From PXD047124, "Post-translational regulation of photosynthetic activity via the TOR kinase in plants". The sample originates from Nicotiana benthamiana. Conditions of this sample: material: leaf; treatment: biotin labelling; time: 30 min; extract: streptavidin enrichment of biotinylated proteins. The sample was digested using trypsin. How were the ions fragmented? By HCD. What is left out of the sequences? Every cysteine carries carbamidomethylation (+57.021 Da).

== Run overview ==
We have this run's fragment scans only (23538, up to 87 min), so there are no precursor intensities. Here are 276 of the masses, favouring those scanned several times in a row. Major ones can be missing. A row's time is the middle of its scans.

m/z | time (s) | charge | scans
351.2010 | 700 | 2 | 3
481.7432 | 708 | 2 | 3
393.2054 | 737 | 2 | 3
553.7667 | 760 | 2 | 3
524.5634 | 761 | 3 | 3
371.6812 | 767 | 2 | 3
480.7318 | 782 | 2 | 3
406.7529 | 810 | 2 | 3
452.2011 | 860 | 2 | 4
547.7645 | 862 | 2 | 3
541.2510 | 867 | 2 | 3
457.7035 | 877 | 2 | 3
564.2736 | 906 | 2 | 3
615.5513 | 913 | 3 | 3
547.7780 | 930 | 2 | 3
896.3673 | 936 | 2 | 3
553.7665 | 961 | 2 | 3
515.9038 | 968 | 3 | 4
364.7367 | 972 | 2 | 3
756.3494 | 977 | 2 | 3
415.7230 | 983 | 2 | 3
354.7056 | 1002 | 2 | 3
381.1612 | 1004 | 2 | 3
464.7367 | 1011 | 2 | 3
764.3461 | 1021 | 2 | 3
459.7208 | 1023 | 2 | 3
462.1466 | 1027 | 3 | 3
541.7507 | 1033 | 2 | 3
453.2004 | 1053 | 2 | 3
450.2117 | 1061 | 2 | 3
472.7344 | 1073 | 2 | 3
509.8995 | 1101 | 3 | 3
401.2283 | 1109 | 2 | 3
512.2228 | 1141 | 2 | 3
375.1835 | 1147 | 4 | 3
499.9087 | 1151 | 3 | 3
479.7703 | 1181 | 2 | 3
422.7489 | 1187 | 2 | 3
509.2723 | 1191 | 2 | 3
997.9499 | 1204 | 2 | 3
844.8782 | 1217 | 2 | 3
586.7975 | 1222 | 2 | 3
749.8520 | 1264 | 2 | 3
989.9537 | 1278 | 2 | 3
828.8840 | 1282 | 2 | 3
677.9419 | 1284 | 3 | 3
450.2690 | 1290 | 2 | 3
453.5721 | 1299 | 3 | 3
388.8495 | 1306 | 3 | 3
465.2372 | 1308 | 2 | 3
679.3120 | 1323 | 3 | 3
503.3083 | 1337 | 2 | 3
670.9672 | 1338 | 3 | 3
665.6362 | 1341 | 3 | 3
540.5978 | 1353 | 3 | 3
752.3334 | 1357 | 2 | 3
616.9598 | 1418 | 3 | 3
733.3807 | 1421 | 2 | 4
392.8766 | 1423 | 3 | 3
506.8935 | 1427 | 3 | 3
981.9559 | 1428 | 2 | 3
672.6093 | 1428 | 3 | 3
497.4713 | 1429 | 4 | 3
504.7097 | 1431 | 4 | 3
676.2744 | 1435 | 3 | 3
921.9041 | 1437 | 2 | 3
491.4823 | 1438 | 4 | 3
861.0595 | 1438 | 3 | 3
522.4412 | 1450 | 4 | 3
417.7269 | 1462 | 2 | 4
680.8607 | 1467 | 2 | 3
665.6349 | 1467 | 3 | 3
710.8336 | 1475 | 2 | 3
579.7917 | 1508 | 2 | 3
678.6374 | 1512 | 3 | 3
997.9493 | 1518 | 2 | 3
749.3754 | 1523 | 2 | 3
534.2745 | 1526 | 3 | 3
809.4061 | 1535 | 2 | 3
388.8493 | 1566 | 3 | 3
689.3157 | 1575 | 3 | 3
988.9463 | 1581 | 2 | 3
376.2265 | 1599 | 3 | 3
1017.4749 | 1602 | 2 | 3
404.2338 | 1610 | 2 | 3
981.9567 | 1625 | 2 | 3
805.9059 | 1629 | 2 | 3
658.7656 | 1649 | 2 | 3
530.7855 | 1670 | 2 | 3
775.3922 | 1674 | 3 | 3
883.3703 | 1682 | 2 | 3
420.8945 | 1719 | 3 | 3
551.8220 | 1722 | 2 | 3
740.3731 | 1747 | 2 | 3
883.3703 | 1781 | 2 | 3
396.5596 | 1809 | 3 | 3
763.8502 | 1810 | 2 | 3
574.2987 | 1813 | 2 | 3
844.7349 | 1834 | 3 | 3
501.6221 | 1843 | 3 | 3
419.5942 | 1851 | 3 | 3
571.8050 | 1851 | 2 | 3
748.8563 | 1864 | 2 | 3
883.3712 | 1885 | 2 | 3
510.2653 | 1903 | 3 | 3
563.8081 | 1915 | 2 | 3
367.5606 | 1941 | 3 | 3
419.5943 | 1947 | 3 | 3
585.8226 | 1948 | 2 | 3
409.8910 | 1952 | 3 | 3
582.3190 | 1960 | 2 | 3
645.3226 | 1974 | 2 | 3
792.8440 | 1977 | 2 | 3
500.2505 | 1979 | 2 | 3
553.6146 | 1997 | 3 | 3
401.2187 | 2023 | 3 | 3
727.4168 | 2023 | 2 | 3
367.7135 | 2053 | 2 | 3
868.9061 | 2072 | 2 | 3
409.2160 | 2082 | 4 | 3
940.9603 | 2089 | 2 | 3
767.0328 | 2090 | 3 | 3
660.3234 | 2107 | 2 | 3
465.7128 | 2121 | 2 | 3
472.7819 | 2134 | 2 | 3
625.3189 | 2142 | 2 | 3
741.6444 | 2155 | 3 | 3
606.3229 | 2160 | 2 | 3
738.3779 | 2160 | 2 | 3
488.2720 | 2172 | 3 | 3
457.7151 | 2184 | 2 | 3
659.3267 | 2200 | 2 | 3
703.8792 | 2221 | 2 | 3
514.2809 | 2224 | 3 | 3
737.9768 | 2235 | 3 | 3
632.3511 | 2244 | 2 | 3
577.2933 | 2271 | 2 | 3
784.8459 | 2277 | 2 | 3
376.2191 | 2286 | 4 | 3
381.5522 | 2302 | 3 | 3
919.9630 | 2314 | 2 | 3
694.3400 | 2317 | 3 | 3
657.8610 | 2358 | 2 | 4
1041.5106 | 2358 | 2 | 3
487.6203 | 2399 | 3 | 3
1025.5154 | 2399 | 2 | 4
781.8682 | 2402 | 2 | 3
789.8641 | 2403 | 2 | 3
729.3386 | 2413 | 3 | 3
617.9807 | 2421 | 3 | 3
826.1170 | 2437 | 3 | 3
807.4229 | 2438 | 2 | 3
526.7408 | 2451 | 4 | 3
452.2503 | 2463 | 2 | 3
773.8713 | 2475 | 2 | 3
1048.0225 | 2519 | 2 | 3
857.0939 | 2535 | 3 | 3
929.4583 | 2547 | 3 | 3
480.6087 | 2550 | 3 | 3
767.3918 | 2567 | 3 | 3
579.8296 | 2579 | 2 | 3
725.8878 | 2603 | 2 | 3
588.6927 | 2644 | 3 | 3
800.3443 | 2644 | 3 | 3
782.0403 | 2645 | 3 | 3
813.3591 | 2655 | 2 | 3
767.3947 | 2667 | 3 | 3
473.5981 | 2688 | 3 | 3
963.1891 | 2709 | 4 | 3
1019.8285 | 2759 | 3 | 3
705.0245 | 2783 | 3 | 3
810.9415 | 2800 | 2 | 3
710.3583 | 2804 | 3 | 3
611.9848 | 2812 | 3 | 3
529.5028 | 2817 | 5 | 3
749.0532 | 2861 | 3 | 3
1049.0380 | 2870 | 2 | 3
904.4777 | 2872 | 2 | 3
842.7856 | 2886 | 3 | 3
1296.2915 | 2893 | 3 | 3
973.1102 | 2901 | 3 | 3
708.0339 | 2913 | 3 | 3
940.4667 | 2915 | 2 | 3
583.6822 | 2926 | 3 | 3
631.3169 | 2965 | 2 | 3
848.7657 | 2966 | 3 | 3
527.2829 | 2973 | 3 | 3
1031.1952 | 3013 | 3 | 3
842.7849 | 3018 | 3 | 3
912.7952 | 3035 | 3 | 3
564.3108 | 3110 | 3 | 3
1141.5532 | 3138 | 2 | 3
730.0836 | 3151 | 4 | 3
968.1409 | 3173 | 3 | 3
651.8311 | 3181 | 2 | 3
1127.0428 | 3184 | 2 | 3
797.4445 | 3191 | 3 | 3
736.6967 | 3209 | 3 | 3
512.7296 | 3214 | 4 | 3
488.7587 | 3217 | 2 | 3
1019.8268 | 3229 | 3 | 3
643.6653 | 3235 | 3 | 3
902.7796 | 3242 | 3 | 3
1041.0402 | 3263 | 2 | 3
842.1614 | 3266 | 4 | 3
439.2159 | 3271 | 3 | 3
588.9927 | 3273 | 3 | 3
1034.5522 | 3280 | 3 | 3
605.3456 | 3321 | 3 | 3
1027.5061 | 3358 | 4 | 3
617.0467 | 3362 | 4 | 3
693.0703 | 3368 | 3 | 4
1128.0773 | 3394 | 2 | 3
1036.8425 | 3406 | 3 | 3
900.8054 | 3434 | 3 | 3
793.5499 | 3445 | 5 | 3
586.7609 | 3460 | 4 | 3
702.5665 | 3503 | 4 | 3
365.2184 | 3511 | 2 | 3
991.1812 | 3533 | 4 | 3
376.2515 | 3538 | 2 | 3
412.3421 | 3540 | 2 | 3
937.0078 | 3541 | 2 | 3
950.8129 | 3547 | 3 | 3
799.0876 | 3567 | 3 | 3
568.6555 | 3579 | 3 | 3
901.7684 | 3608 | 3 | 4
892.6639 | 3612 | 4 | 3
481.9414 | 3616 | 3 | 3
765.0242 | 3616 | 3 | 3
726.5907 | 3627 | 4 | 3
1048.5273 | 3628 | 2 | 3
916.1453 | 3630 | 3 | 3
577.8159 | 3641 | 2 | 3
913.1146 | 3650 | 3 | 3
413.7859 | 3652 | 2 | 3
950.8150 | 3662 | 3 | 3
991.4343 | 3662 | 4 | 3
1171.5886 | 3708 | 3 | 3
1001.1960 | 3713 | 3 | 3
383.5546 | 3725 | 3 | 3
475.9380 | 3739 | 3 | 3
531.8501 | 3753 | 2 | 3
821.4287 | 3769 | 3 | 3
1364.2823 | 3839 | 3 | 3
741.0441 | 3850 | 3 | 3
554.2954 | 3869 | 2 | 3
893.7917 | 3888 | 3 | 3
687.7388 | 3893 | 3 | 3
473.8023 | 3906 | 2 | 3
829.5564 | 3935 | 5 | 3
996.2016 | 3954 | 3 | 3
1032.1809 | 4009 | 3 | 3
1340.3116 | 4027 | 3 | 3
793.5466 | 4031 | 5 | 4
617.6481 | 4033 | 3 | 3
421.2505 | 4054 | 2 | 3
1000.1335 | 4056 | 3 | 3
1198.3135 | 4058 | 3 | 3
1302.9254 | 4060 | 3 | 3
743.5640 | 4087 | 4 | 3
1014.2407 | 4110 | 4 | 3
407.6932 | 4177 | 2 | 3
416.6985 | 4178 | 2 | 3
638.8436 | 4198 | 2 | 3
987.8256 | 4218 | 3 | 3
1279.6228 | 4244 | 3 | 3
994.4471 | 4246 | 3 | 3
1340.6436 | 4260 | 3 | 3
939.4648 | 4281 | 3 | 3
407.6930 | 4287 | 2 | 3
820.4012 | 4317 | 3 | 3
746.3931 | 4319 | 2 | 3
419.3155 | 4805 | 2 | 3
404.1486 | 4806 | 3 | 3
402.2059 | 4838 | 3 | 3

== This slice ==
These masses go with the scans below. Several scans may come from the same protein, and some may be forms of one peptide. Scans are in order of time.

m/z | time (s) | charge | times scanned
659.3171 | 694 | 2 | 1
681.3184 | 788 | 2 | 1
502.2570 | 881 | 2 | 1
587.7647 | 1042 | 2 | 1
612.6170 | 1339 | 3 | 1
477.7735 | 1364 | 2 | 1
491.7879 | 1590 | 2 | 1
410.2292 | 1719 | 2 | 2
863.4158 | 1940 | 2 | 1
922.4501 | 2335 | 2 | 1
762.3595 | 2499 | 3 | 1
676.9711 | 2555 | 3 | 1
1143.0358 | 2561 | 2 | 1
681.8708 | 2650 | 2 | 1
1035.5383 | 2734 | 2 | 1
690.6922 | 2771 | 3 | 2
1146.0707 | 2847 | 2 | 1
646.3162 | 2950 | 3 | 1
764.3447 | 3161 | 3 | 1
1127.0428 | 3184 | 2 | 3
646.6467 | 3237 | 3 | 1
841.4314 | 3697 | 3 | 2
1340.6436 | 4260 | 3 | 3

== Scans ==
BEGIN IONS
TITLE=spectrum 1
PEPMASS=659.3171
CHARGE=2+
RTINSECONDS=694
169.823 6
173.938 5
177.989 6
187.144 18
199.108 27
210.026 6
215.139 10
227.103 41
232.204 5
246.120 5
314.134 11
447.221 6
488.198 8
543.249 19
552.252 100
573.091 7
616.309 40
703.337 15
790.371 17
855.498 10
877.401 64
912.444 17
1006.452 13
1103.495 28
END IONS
Interpretation: LTPESSSPSNNGK
Match confidence: confident
Protein: H(+)-exporting diphosphatase (LOC104242725, A0A1U7XYX4, Nicotiana sylvestris)
Fragment matches: y6 = 616.309, y7 = 703.337, y8 = 790.371, y9 = 877.401, y10 = 1006.452, y11 = 1103.495, y11 2+ = 552.252, b2 = 215.139, y11-H2O 2+ = 543.249, a2 = 187.144, int TP = 199.108, int PE = 227.103, int PES = 314.134, int PESSS = 488.198

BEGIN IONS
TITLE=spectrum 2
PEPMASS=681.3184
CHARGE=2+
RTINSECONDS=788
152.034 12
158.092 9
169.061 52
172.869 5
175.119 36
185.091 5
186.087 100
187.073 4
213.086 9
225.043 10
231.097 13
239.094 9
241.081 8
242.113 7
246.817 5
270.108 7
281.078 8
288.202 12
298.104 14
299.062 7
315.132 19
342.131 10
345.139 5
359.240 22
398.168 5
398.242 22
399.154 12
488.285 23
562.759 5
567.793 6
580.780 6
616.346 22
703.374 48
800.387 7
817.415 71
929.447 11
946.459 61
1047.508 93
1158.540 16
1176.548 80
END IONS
Interpretation: GQETENSQEALR
Match confidence: confident
Protein: AGO4-2 (Q2LFC1, Nicotiana benthamiana)
Fragment matches: y1 = 175.119, y2 = 288.202, y3 = 359.240, y4 = 488.285, y5 = 616.346, y6 = 703.374, y7 = 817.415, y8 = 946.459, y9 = 1047.508, y10 = 1176.548, b2 = 186.087, b3 = 315.132, y7-NH3 = 800.387, y10-H2O = 1158.540, b2-NH3 = 169.061, b3-NH3 = 298.104, b4-H2O = 398.168, b4-NH3 = 399.154, a2 = 158.092, int ET-H2O = 213.086, int ET = 231.097, int TEN = 345.139

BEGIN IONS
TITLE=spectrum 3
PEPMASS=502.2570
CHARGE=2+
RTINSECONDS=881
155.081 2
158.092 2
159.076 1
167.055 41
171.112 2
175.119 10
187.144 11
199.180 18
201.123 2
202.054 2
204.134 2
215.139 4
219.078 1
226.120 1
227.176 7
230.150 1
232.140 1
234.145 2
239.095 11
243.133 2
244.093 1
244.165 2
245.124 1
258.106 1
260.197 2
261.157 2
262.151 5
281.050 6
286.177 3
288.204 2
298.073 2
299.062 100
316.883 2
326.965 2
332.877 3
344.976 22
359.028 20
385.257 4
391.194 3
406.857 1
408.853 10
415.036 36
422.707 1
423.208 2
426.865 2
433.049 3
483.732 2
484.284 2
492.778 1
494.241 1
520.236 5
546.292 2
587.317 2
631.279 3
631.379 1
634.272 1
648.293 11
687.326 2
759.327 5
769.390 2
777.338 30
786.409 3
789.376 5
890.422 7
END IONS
Interpretation: LLEQEESR
Match confidence: confident
Protein: Cytochrome P450 97B2, chloroplastic isoform X1 (LOC104233194, A0A1U7XEG5, Nicotiana sylvestris)
Fragment matches: y1 = 175.119, y2 = 262.151, y3 = 391.194, y4 = 520.236, y5 = 648.293, y6 = 777.338, y7 = 890.422, b2 = 227.176, y1-NH3 = 158.092, y2-NH3 = 245.124, y6-H2O = 759.327, a2 = 199.180

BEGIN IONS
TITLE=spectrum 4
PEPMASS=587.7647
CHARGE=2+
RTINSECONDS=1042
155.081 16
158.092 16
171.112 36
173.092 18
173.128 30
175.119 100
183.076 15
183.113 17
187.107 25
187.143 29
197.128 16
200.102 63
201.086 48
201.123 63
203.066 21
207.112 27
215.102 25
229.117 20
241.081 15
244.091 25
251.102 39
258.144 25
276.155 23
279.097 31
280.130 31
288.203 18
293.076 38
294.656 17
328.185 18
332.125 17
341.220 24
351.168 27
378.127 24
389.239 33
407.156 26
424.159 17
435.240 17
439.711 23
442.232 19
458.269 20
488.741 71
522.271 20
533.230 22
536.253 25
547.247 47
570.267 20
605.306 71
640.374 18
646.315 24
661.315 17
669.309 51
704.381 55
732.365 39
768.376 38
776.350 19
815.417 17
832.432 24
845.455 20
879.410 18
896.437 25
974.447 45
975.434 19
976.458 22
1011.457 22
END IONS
Interpretation: YDQVM[Oxidation]SM[Oxidation]IR
Match confidence: confident
Protein: Coatomer subunit alpha (LOC104241265, A0A1U7XY02, Nicotiana sylvestris)
Fragment matches: y1 = 175.119, y2 = 288.203, y3 = 435.240, y4 = 522.271, y5 = 669.309, y6 = 768.376, y7 = 896.437, y8 = 1011.457, b2 = 279.097, b3 = 407.156, y1-NH3 = 158.092, y4-CH4SO = 458.269, y5-CH4SO = 605.306, y6-CH4SO = 704.381, y7-CH4SO = 832.432, y7-NH3 = 879.410, y7-H2O 2+ = 439.711, a2 = 251.102

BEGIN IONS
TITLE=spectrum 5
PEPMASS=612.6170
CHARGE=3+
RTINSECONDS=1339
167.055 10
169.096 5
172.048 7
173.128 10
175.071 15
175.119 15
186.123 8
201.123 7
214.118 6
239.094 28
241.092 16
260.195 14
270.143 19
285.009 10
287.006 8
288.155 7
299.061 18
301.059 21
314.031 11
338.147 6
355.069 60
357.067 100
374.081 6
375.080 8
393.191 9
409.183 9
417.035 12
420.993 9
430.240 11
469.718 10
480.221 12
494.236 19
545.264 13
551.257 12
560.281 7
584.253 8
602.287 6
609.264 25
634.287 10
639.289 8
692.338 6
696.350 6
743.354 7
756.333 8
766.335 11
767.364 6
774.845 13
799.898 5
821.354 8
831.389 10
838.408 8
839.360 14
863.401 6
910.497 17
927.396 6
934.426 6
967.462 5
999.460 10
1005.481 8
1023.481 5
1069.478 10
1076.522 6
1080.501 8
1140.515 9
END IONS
Interpretation: SSLAAEHAAAGNFDTAM[Oxidation]R
Match confidence: confident
Protein: Coatomer subunit alpha (LOC104241265, A0A1U7XY02, Nicotiana sylvestris)
Fragment matches: y1 = 175.119, y3 = 393.191, y4 = 494.236, y5 = 609.264, y6 = 756.333, y8 = 927.396, y10 = 1069.478, y11 = 1140.515, y12 2+ = 639.289, y15 2+ = 774.845, y16 2+ = 831.389, b2 = 175.071, b3 = 288.155, b8 = 767.364, b9 = 838.408, b12 = 1080.501, y4-CH4SO = 430.240, y5-CH4SO = 545.264, y6-CH4SO = 692.338, y8-CH4SO = 863.401, y15-NH3 2+ = 766.335, b3-H2O = 270.143, int AAA = 214.118, int AEH = 338.147, int AAEH = 409.183

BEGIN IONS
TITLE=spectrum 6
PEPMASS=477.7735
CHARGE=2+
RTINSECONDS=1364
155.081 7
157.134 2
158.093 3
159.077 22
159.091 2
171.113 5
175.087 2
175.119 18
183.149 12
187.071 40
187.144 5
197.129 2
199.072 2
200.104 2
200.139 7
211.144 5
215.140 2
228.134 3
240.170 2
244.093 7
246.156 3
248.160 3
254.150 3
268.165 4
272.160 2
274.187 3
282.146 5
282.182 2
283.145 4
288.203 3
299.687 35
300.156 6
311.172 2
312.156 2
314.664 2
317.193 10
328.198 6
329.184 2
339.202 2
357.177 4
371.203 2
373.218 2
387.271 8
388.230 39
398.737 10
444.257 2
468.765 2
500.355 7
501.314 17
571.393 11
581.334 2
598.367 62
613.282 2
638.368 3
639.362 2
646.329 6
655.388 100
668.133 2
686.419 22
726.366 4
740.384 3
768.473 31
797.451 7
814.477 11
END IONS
Interpretation: GELGPIAAAR
Match confidence: confident
Protein: Carbonic anhydrase, chloroplastic (P27141, Nicotiana tabacum)
Fragment matches: y1 = 175.119, y2 = 246.156, y3 = 317.193, y4 = 388.230, y5 = 501.314, y6 = 598.367, y6 2+ = 299.687, y7 = 655.388, y7 2+ = 328.198, y8 = 768.473, b2 = 187.071, b3 = 300.156, b4 = 357.177, y1-NH3 = 158.093, y4-NH3 = 371.203, y7-NH3 = 638.368, b3-H2O = 282.146, a2 = 159.077, a3 = 272.160, a4 = 329.184, precursor-H2O 2+ = 468.765, int GP = 155.081, int LG = 171.113, int PI-CO = 183.149, int PI = 211.144, int LGP = 268.165, int PIA = 282.182, int GPIA = 339.202

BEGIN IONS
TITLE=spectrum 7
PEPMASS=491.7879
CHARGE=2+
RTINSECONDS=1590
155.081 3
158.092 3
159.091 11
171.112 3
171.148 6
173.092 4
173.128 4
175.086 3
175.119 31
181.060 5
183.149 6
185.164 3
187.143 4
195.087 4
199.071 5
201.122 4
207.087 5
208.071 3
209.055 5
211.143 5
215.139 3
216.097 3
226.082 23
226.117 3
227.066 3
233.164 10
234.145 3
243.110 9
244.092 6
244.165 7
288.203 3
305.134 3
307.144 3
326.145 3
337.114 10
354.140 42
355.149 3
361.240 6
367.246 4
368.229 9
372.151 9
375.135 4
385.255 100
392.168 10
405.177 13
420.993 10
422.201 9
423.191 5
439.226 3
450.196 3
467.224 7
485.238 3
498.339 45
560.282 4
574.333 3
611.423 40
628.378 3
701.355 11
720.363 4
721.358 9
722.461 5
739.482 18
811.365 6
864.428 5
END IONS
Interpretation: ENQLIPIR
Match confidence: confident
Protein: Coatomer subunit alpha (LOC104241265, A0A1U7XY02, Nicotiana sylvestris)
Fragment matches: y1 = 175.119, y2 = 288.203, y3 = 385.255, y4 = 498.339, y5 = 611.423, y6 = 739.482, b2 = 244.092, b3 = 372.151, b4 = 485.238, y1-NH3 = 158.092, y3-H2O = 367.246, y3-NH3 = 368.229, y6-NH3 = 722.461, b2-H2O = 226.082, b2-NH3 = 227.066, b3-H2O = 354.140, b4-H2O = 467.224, a2 = 216.097, int IP-CO = 183.149, int IP = 211.143, int NQ = 243.110

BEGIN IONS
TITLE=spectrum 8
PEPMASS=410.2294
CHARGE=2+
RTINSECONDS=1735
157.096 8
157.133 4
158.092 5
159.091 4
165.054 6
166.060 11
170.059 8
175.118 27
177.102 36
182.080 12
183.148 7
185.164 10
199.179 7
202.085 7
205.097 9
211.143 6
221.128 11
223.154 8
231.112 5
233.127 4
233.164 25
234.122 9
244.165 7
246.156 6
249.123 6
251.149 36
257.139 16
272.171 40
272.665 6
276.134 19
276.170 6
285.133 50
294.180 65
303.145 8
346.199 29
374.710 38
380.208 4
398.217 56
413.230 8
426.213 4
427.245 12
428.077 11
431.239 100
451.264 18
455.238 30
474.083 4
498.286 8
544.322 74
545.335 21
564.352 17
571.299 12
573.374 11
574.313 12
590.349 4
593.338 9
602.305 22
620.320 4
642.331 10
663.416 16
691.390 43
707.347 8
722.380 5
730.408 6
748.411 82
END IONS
Interpretation: AGFIHFK
Match confidence: confident
Protein: Carbonic anhydrase, chloroplastic (P27141, Nicotiana tabacum)
Fragment matches: y2 = 294.180, y3 = 431.239, y4 = 544.322, y4 2+ = 272.665, y5 = 691.390, y5 2+ = 346.199, y6 = 748.411, y6 2+ = 374.710, b3 = 276.134, y2-H2O = 276.170, y3-H2O = 413.230, int FIH = 398.217, int GFIH = 455.238

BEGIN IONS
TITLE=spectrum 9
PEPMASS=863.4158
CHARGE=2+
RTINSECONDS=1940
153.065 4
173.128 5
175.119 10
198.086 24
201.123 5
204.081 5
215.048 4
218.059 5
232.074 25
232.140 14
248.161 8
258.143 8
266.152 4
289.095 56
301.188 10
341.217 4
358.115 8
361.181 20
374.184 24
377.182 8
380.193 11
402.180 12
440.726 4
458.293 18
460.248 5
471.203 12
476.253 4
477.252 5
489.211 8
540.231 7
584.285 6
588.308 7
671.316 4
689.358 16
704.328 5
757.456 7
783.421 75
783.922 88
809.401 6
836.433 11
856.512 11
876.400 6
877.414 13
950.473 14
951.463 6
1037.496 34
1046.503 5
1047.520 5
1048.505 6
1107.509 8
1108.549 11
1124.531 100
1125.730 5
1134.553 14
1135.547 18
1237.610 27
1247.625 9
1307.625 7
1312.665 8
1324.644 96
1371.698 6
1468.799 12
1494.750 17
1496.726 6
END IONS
Interpretation: ACGISISSNFTQVEGR
Match confidence: confident
Protein: AGO4-2 (Q2LFC1, Nicotiana benthamiana)
Fragment matches: y1 = 175.119, y2 = 232.140, y3 = 361.181, y4 = 460.248, y5 = 588.308, y6 = 689.358, y7 = 836.433, y8 = 950.473, y9 = 1037.496, y10 = 1124.531, y11 = 1237.610, y12 = 1324.644, y14 = 1494.750, b2 = 232.074, b3 = 289.095, b4 = 402.180, b5 = 489.211, y10-NH3 = 1107.509, y12-NH3 = 1307.625, b5-H2O = 471.203, b6-H2O = 584.285, b7-H2O = 671.316, a2 = 204.081, a4 = 374.184, int IS-CO = 173.128, int IS = 201.123, int CG = 218.059, int GIS = 258.143, int FTQ = 377.182

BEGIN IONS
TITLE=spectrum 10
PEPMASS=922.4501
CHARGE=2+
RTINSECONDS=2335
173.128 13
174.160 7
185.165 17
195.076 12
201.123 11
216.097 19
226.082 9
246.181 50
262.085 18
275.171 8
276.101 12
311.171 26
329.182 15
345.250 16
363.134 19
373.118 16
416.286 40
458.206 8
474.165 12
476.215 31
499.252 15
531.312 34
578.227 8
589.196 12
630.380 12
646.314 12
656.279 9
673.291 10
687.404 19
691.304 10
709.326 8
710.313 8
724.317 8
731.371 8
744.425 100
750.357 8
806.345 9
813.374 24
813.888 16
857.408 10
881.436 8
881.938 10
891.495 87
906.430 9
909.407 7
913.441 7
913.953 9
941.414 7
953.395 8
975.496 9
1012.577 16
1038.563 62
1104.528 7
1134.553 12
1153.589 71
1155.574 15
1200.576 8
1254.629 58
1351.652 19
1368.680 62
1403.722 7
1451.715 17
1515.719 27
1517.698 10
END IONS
Interpretation: LSQM[Oxidation]NTDFFGGVDAVVK
Match confidence: confident
Protein: Coatomer subunit alpha (LOC104241265, A0A1U7XY02, Nicotiana sylvestris)
Fragment matches: y2 = 246.181, y3 = 345.250, y4 = 416.286, y5 = 531.312, y6 = 630.380, y7 = 687.404, y8 = 744.425, y9 = 891.495, y10 = 1038.563, y11 = 1153.589, y12 = 1254.629, y13 = 1368.680, y14 = 1515.719, b2 = 201.123, b3 = 329.182, b4 = 476.215, b6 = 691.304, b7 = 806.345, b8 = 953.395, y13-NH3 = 1351.652, y14-CH4SO = 1451.715, y15-H2O 2+ = 813.374, y15-NH3 2+ = 813.888, b3-H2O = 311.171, b4-H2O = 458.206, b6-H2O = 673.291, a2 = 173.128, precursor-H2O 2+ = 913.441, int SQ = 216.097, int M[Oxidation]N = 262.085, int QM[Oxidation] = 276.101, int SQM[Oxidation] = 363.134

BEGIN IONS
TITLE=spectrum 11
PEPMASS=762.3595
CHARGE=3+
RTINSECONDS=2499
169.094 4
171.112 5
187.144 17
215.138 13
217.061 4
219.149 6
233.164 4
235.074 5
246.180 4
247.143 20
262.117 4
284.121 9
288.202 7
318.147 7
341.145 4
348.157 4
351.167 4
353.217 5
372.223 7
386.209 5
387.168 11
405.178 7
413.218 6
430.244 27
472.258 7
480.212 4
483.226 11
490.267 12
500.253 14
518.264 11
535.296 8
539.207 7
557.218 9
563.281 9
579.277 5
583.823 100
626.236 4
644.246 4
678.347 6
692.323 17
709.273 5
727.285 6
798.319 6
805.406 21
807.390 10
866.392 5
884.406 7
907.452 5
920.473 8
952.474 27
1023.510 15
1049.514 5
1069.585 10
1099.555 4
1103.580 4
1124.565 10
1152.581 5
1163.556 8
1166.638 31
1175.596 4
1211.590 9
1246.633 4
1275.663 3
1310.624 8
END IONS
Interpretation: GLM[Oxidation]SLPADGSESTAFIEDW[Oxidation]VK
Match confidence: leaning
Protein: Carbonic anhydrase, chloroplastic (P27141, Nicotiana tabacum), if the peptide is right
Fragment matches: y2 = 246.180, y4 = 563.281, y5 = 692.323, y6 = 805.406, y7 = 952.474, y8 = 1023.510, y9 = 1124.565, y10 = 1211.590, y16 2+ = 884.406, b2 = 171.112, b3 = 318.147, b4 = 405.178, b5 = 518.264, y3-H2O = 430.244, b4-H2O = 387.168, b5-H2O = 500.253, a5 = 490.267, int PAD = 284.121, int PADG = 341.145, int LM[Oxidation]S = 348.157, int PADGSE = 557.218

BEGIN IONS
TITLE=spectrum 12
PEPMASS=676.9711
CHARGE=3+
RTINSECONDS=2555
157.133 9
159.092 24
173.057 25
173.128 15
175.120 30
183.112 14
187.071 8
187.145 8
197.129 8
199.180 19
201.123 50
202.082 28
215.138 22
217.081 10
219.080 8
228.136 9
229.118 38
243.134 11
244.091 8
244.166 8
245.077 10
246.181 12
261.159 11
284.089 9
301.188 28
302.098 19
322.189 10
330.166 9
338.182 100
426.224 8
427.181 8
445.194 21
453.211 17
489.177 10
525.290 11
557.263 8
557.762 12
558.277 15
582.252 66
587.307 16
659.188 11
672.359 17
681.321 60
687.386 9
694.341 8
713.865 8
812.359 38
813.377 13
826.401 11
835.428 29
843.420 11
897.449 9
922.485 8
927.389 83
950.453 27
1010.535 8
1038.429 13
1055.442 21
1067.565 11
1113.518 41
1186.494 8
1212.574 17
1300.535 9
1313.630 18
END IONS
Interpretation: DGEGDEITVYDYFVNHR
Match confidence: confident
Protein: AGO4-2 (Q2LFC1, Nicotiana benthamiana)
Fragment matches: y1 = 175.120, y3 = 426.224, y4 = 525.290, y5 = 672.359, y6 = 835.428, y7 = 950.453, y8 = 1113.518, y8 2+ = 557.263, y9 = 1212.574, y10 = 1313.630, y11 2+ = 713.865, b2 = 173.057, b3 = 302.098, b3-H2O = 284.089

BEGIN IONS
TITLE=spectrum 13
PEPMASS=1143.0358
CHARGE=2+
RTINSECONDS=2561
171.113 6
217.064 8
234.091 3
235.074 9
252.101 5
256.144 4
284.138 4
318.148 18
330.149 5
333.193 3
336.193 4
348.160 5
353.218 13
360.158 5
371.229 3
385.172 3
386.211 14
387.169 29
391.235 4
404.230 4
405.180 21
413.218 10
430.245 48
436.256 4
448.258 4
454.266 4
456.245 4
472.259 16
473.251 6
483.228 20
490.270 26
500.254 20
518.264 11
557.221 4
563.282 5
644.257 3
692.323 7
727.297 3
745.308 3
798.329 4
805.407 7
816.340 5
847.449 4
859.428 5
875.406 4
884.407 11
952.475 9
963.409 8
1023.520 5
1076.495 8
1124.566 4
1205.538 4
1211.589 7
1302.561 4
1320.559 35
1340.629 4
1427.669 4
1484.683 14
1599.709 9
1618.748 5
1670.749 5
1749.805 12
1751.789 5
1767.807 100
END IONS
Interpretation: GLM[Oxidation]SLPADGSESTAFIEDW[Oxidation]VK
Match confidence: leaning
Protein: Carbonic anhydrase, chloroplastic (P27141, Nicotiana tabacum), if the peptide is right
Fragment matches: y3 = 448.258, y4 = 563.282, y5 = 692.323, y6 = 805.407, y7 = 952.475, y8 = 1023.520, y9 = 1124.566, y10 = 1211.589, y11 = 1340.629, y12 = 1427.669, y13 = 1484.683, y14 = 1599.709, y15 = 1670.749, y16 = 1767.807, y16 2+ = 884.407, b2 = 171.113, b3 = 318.148, b4 = 405.180, b5 = 518.264, y3-H2O = 430.245, y16-H2O = 1749.805, y16-H2O 2+ = 875.406, b4-H2O = 387.169, b5-CH4SO = 454.266, b5-H2O = 500.254, a5 = 490.270, int M[Oxidation]S-H2O = 217.064, int M[Oxidation]S = 235.074, int LM[Oxidation]S-H2O = 330.149, int LM[Oxidation]S = 348.160, int PADGSE = 557.221

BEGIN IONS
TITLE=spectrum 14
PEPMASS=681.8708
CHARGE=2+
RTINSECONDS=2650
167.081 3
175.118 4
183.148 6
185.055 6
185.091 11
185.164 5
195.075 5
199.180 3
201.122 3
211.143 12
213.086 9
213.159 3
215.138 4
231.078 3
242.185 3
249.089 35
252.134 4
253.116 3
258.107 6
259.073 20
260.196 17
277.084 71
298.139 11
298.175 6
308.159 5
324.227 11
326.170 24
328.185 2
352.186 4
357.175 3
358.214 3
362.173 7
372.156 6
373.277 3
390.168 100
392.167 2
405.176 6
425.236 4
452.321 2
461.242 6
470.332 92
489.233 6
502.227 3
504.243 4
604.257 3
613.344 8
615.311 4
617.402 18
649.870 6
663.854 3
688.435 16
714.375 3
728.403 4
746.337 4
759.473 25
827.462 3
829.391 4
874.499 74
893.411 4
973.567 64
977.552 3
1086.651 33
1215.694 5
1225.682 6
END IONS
Interpretation: M[Oxidation]ELVDAAFPLLK
Match confidence: confident
Protein: Malate dehydrogenase (MD1, Q9FSF0, Nicotiana tabacum)
Fragment matches: y2 = 260.196, y3 = 373.277, y4 = 470.332, y5 = 617.402, y6 = 688.435, y7 = 759.473, y8 = 874.499, y9 = 973.567, y10 = 1086.651, y11 = 1215.694, b2 = 277.084, b3 = 390.168, b4 = 489.233, b5 = 604.257, b7 = 746.337, b8 = 893.411, y2-H2O = 242.185, y4-H2O = 452.321, b2-CH4SO = 213.086, b2-H2O = 259.073, b3-CH4SO = 326.170, b3-H2O = 372.156, b4-CH4SO = 425.236, a2 = 249.089, a3 = 362.173, a4 = 461.242, precursor-CH4SO 2+ = 649.870, int PL-CO = 183.148, int LV-CO = 185.164, int PL = 211.143, int LV = 213.159, int DAA = 258.107, int PLL = 324.227, int LVD = 328.185, int VDAA = 357.175, int DAAF = 405.176

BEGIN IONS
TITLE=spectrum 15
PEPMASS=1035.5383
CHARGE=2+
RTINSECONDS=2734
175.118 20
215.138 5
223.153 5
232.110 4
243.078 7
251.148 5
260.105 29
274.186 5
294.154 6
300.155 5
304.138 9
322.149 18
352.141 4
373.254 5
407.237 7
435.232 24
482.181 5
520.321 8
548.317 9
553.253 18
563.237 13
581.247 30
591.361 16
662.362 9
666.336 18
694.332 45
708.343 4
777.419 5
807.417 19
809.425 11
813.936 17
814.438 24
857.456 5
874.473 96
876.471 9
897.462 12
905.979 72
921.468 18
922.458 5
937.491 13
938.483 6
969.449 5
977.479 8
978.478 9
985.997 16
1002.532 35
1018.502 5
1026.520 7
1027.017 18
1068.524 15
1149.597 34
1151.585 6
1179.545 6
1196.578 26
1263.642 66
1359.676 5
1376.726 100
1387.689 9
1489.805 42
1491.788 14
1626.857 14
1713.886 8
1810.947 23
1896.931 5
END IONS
Interpretation: VCPSHILNFQPGEAFVVR
Match confidence: confident
Protein: a variant or close relative of Carbonic anhydrase, chloroplastic (P27141, Nicotiana tabacum)
Fragment matches: y1 = 175.118, y2 = 274.186, y3 = 373.254, y4 = 520.321, y5 = 591.361, y7 = 777.419, y8 = 874.473, y9 = 1002.532, y10 = 1149.597, y11 = 1263.642, y12 = 1376.726, y13 = 1489.805, y14 = 1626.857, y14 2+ = 813.936, y15 = 1713.886, y15 2+ = 857.456, y16 = 1810.947, y16 2+ = 905.979, y17 2+ = 985.997, b2 = 260.105, b5 = 581.247, b6 = 694.332, b7 = 807.417, b9 = 1068.524, b10 = 1196.578, y16-NH3 2+ = 897.462, y17-NH3 2+ = 977.479, b5-H2O = 563.237, b10-NH3 = 1179.545, a2 = 232.110, a5 = 553.253, a6 = 666.336, precursor-H2O 2+ = 1026.520, precursor-NH3 2+ = 1027.017, int HI-CO = 223.153, int HI = 251.148, int PSH-H2O = 304.138, int PSH = 322.149, int PSHI = 435.232, int CPSH = 482.181, int PSHIL = 548.317, int PSHILN = 662.362, y14 2+ isotope = 814.438

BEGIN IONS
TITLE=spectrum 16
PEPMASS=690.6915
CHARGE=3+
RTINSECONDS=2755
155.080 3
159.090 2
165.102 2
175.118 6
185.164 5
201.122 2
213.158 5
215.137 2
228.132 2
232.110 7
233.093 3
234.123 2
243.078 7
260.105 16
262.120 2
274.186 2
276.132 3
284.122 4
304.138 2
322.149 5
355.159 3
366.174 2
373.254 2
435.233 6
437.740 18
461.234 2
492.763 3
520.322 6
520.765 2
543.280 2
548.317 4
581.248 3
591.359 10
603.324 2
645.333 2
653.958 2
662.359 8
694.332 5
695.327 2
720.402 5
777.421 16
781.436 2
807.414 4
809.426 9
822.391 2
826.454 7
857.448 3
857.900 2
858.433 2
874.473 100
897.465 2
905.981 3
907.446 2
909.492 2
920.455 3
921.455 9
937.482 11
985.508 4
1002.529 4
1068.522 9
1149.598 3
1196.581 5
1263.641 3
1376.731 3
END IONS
The same neutral mass as scan 15, in a different charge state and at about the same time. Shared peaks include that scan's y7, y8, y9, y10, y11, y12, y15 2+ and y16 2+.
Interpretation: VCPSHILNFQPGEAFVVR
Match confidence: confident
Protein: a variant or close relative of Carbonic anhydrase, chloroplastic (P27141, Nicotiana tabacum)
Fragment matches: y1 = 175.118, y2 = 274.186, y3 = 373.254, y4 = 520.322, y5 = 591.359, y6 = 720.402, y7 = 777.421, y8 = 874.473, y8 2+ = 437.740, y9 = 1002.529, y10 = 1149.598, y11 = 1263.641, y12 = 1376.731, y15 2+ = 857.448, y16 2+ = 905.981, b2 = 260.105, b5 = 581.248, b6 = 694.332, b7 = 807.414, b8 = 921.455, b8 2+ = 461.234, b9 = 1068.522, b10 = 1196.581, y9-NH3 = 985.508, y9-H2O 2+ = 492.763, y16-NH3 2+ = 897.465, a2 = 232.110, int PG = 155.080, int LN = 228.132, int FQ = 276.132, int PGE = 284.122, int PSH-H2O = 304.138, int PSH = 322.149, int PGEA = 355.159, int PSHI = 435.233, int PSHIL = 548.317, int PSHILN = 662.359

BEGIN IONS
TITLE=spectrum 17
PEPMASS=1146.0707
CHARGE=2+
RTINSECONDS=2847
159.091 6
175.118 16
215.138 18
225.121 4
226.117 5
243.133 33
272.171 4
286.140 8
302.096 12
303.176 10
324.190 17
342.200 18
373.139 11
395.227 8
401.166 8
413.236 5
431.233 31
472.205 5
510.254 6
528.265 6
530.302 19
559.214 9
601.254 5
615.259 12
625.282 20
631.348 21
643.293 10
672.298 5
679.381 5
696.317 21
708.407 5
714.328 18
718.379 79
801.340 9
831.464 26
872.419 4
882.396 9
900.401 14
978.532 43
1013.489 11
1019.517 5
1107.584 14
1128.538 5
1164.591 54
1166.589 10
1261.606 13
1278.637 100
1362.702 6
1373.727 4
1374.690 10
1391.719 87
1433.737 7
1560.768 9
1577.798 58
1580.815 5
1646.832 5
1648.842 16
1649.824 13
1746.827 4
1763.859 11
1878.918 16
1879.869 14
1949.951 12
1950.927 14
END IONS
Interpretation: ELVADDAWLNGEFISTVQQR
Match confidence: confident
Protein: Malate dehydrogenase (MD1, Q9FSF0, Nicotiana tabacum)
Fragment matches: y1 = 175.118, y2 = 303.176, y3 = 431.233, y4 = 530.302, y5 = 631.348, y6 = 718.379, y7 = 831.464, y8 = 978.532, y9 = 1107.584, y10 = 1164.591, y11 = 1278.637, y12 = 1391.719, y13 = 1577.798, y14 = 1648.842, y15 = 1763.859, b2 = 243.133, b3 = 342.200, b4 = 413.236, b5 = 528.265, b6 = 643.293, b7 = 714.328, b8 = 900.401, b9 = 1013.489, y11-NH3 = 1261.606, y12-NH3 = 1374.690, y13-NH3 = 1560.768, y15-NH3 = 1746.827, b2-H2O = 225.121, b3-H2O = 324.190, b4-H2O = 395.227, b5-H2O = 510.254, b6-H2O = 625.282, b7-H2O = 696.317, b8-H2O = 882.396, a2 = 215.138, int VAD = 286.140, int ADD = 302.096, int VADD = 401.166, W immonium = 159.091

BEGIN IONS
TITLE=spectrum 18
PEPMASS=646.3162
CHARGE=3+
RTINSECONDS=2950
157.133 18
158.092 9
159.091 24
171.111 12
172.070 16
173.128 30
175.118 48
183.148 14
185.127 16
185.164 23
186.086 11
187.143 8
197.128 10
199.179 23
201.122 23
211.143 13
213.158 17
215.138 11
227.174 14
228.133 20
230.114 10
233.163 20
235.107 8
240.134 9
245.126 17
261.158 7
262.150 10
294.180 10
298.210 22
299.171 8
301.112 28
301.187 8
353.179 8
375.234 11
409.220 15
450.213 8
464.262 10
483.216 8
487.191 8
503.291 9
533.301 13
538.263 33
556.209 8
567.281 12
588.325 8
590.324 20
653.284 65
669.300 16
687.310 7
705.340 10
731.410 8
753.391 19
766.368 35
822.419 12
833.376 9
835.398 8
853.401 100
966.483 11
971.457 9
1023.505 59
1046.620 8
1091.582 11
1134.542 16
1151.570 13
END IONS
Interpretation: NGEWSIVQGLSIDEFSR
Match confidence: confident
Protein: a variant or close relative of Malate dehydrogenase (MD1, Q9FSF0, Nicotiana tabacum)
Fragment matches: y1 = 175.118, y2 = 262.150, y3 = 409.220, y4 = 538.263, y5 = 653.284, y6 = 766.368, y7 = 853.401, y8 = 966.483, y9 = 1023.505, y10 = 1151.570, b2 = 172.070, b3 = 301.112, b4 = 487.191, b6 = 687.310, b9 = 971.457, y1-NH3 = 158.092, y2-NH3 = 245.126, y7-H2O = 835.398, y10-NH3 = 1134.542, y10-H2O 2+ = 567.281, b5-H2O = 556.209, b6-H2O = 669.300, int GL = 171.111, int SI-CO = 173.128, int IV-CO = 185.164, int QG = 186.086, int SI = 201.122, int IV = 213.158, int VQ = 228.133, int FS = 235.107, int QGL = 299.171, W immonium = 159.091

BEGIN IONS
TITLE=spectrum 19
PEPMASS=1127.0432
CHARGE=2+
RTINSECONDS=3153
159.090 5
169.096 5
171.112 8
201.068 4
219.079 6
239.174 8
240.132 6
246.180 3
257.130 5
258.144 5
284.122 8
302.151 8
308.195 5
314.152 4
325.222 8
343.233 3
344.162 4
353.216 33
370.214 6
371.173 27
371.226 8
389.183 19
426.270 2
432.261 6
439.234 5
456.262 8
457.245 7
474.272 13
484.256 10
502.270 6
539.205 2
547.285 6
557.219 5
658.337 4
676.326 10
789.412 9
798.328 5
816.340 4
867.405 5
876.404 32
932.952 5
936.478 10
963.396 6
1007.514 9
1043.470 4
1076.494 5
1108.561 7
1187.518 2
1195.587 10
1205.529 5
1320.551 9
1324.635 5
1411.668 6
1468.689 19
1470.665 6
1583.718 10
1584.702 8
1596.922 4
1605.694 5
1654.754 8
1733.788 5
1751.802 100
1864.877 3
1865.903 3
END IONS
Interpretation: GLMSLPADGSESTAFIEDWVK
Match confidence: confident
Protein: Carbonic anhydrase, chloroplastic (P27141, Nicotiana tabacum)
Fragment matches: y2 = 246.180, y3 = 432.261, y4 = 547.285, y5 = 676.326, y6 = 789.412, y7 = 936.478, y8 = 1007.514, y9 = 1108.561, y10 = 1195.587, y11 = 1324.635, y12 = 1411.668, y13 = 1468.689, y14 = 1583.718, y15 = 1654.754, y16 = 1751.802, y16 2+ = 876.404, y17 = 1864.877, y17 2+ = 932.952, b2 = 171.112, b3 = 302.151, b4 = 389.183, b5 = 502.270, y16-H2O = 1733.788, y16-H2O 2+ = 867.405, b4-H2O = 371.173, b5-H2O = 484.256, a5 = 474.272, int PA = 169.096, int MS-H2O = 201.068, int MS = 219.079, int PAD = 284.122, int PADGSE = 557.219, W immonium = 159.090

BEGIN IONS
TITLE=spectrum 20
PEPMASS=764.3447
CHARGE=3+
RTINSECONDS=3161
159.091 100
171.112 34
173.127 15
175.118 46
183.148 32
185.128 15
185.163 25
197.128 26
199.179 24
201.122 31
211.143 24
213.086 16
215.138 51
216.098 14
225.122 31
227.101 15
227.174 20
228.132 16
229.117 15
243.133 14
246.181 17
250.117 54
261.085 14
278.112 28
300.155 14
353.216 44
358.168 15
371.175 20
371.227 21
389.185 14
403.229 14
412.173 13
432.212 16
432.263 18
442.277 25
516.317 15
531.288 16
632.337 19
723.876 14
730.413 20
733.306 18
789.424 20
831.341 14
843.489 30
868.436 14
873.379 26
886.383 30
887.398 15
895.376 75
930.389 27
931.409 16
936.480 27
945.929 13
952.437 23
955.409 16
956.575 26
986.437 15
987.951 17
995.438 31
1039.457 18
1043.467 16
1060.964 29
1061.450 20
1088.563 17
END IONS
Interpretation: GLMSLPADGSESTAFIEDWVK + a calcium ion in place of two protons (+37.947 Da) (site open)
Match confidence: tentative
Protein: Carbonic anhydrase, chloroplastic (P27141, Nicotiana tabacum), if the peptide is right
Fragment matches: y2 = 246.181, y3 = 432.263, y6 = 789.424, y7 = 936.480, y16 2+ = 895.376, y18 2+ = 995.438, y19 2+ = 1060.964, b2 = 171.112, b4 = 389.185, y16-H2O 2+ = 886.383, y18-H2O 2+ = 986.437, b4-H2O = 371.175, W immonium = 159.091

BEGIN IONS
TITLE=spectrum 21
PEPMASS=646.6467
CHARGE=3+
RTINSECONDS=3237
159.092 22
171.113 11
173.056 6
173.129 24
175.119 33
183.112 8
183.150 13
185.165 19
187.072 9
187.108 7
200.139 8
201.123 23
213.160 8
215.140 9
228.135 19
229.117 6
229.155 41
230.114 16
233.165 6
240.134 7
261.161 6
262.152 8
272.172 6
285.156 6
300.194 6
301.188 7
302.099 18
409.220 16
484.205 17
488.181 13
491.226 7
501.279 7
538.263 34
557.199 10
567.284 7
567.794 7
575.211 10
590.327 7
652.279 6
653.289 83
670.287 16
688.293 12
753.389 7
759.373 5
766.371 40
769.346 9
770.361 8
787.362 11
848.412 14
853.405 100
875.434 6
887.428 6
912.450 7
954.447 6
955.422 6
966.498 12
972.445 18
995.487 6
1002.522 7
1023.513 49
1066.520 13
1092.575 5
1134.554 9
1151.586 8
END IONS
Relative to scan 18, this peptide measures about 0.99 Da heavier. Shared peaks include scan 18's y2, y3, y4, y5, y6, y7, y8 and y9. Shifted by that mass: scan 18's b2 to 173.056, b3 to 302.099, b4 to 488.181, b6 to 688.293, b9 to 972.445.
Interpretation: N[Deamidated]GEWSIVQGLSIDEFSR
Match confidence: confident
Protein: a variant or close relative of Malate dehydrogenase (MD1, Q9FSF0, Nicotiana tabacum)
Fragment matches: y1 = 175.119, y2 = 262.152, y3 = 409.220, y4 = 538.263, y5 = 653.289, y6 = 766.371, y7 = 853.405, y8 = 966.498, y9 = 1023.513, b2 = 173.056, b3 = 302.099, b4 = 488.181, b5 = 575.211, b6 = 688.293, b7 = 787.362, b9 = 972.445, y10-NH3 = 1134.554, y10-H2O 2+ = 567.284, b5-H2O = 557.199, b6-H2O = 670.287, b7-H2O = 769.346, b9-NH3 = 955.422, a7 = 759.373, int GL = 171.113, int SI-CO = 173.129, int SI-H2O = 183.112, int IV-CO = 185.165, int GE = 187.072, int VQ-CO = 200.139, int SI = 201.123, int IV = 213.160, int VQ = 228.135, int ID = 229.117, int VQG = 285.156, int SIV = 300.194, W immonium = 159.092

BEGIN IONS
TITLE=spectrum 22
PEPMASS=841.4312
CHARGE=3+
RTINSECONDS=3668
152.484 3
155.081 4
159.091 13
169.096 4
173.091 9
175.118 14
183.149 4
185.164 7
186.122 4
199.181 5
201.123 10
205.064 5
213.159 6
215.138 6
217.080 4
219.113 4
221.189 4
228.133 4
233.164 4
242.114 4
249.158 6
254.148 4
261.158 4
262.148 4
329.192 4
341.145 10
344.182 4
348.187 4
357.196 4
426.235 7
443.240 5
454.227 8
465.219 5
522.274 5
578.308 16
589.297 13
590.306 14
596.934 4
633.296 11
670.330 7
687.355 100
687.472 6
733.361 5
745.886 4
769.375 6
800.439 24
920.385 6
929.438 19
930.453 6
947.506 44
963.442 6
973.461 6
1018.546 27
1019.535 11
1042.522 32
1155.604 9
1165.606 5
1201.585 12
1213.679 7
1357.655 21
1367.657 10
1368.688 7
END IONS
Interpretation: SPGALYPNEIISDFAFLPFGGGPR
Match confidence: confident
Protein: Cytochrome P450 97B2, chloroplastic isoform X1 (LOC104233194, A0A1U7XEG5, Nicotiana sylvestris)
Fragment matches: y1 = 175.118, y3 = 329.192, y5 = 443.240, y6 = 590.306, y7 = 687.355, y7 2+ = 344.182, y8 = 800.439, y9 = 947.506, y10 = 1018.546, y11 = 1165.606, y13 = 1367.657, b3 = 242.114, b5 = 426.235, b6 = 589.297, b9 = 929.438, b10 = 1042.522, b11 = 1155.604, b13 = 1357.655, y7-NH3 = 670.330, int PG = 155.081, int IS = 201.123, int FA = 219.113, int FL-CO = 233.164, int FL = 261.158, int PNE = 341.145, int PNEI = 454.227

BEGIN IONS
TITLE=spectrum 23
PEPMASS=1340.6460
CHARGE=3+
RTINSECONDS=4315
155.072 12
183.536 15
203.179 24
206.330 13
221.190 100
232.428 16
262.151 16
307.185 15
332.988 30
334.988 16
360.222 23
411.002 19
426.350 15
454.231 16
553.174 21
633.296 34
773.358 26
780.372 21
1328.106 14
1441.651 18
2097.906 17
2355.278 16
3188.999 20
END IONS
Interpretation: unknown

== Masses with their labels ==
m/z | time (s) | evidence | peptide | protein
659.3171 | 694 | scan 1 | LTPESSSPSNNGK | H(+)-exporting diphosphatase (A0A1U7XYX4)
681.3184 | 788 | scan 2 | GQETENSQEALR | AGO4-2 (Q2LFC1)
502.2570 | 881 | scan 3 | LLEQEESR | Cytochrome P450 97B2, chloroplastic isoform X1 (A0A1U7XEG5)
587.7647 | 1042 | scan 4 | YDQVM[Oxidation]SM[Oxidation]IR | Coatomer subunit alpha (A0A1U7XY02)
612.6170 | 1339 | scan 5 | SSLAAEHAAAGNFDTAM[Oxidation]R | Coatomer subunit alpha (A0A1U7XY02)
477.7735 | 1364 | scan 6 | GELGPIAAAR | Carbonic anhydrase, chloroplastic (P27141)
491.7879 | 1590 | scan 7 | ENQLIPIR | Coatomer subunit alpha (A0A1U7XY02)
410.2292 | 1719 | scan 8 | AGFIHFK | Carbonic anhydrase, chloroplastic (P27141)
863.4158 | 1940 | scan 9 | ACGISISSNFTQVEGR | AGO4-2 (Q2LFC1)
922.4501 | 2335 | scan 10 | LSQM[Oxidation]NTDFFGGVDAVVK | Coatomer subunit alpha (A0A1U7XY02)
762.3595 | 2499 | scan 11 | GLM[Oxidation]SLPADGSESTAFIEDW[Oxidation]VK (uncertain) | Carbonic anhydrase, chloroplastic (P27141), if the peptide is right
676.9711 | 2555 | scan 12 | DGEGDEITVYDYFVNHR | AGO4-2 (Q2LFC1)
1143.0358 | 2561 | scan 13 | GLM[Oxidation]SLPADGSESTAFIEDW[Oxidation]VK (uncertain) | Carbonic anhydrase, chloroplastic (P27141), if the peptide is right
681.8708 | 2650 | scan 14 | M[Oxidation]ELVDAAFPLLK | MD1
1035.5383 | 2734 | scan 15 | VCPSHILNFQPGEAFVVR | a variant or close relative of Carbonic anhydrase, chloroplastic (P27141)
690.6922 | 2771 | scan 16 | VCPSHILNFQPGEAFVVR | a variant or close relative of Carbonic anhydrase, chloroplastic (P27141)
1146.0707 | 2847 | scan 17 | ELVADDAWLNGEFISTVQQR | MD1
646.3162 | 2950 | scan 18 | NGEWSIVQGLSIDEFSR | a variant or close relative of MD1
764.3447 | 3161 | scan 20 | GLMSLPADGSESTAFIEDWVK, carrying a calcium ion in place of two protons (+37.947 Da) at an undetermined site (only a guess) | Carbonic anhydrase, chloroplastic (P27141), if the peptide is right
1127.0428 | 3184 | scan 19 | GLMSLPADGSESTAFIEDWVK | Carbonic anhydrase, chloroplastic (P27141)
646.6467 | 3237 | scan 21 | N[Deamidated]GEWSIVQGLSIDEFSR | a variant or close relative of MD1
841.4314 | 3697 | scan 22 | SPGALYPNEIISDFAFLPFGGGPR | Cytochrome P450 97B2, chloroplastic isoform X1 (A0A1U7XEG5)
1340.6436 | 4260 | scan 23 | unassigned | -

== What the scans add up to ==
- Scans 2, 9 and 12: 3 peptides of AGO4-2 (Q2LFC1, Nicotiana benthamiana). These scans cover residues 197-208, 341-357 and 438-453 of its 905 residues.
- Scans 3 and 22: 2 peptides of Cytochrome P450 97B2, chloroplastic isoform X1 (LOC104233194, A0A1U7XEG5, Nicotiana sylvestris). These scans cover residues 210-217 and 503-526 of its 584 residues.
- Scans 4, 5, 7 and 10: 4 peptides of Coatomer subunit alpha (LOC104241265, A0A1U7XY02, Nicotiana sylvestris). These scans cover residues 181-197, 350-357, 610-618 and 919-936 of its 1218 residues.
- Scans 6, 8, 15, 16 and 19: 4 peptides of Carbonic anhydrase, chloroplastic (P27141, Nicotiana tabacum) or of its close relatives. Scans 11, 13 and 20 may belong here too.
- Scans 14, 17, 18 and 21: 3 peptides of Malate dehydrogenase (MD1, Q9FSF0, Nicotiana tabacum) or of its close relatives.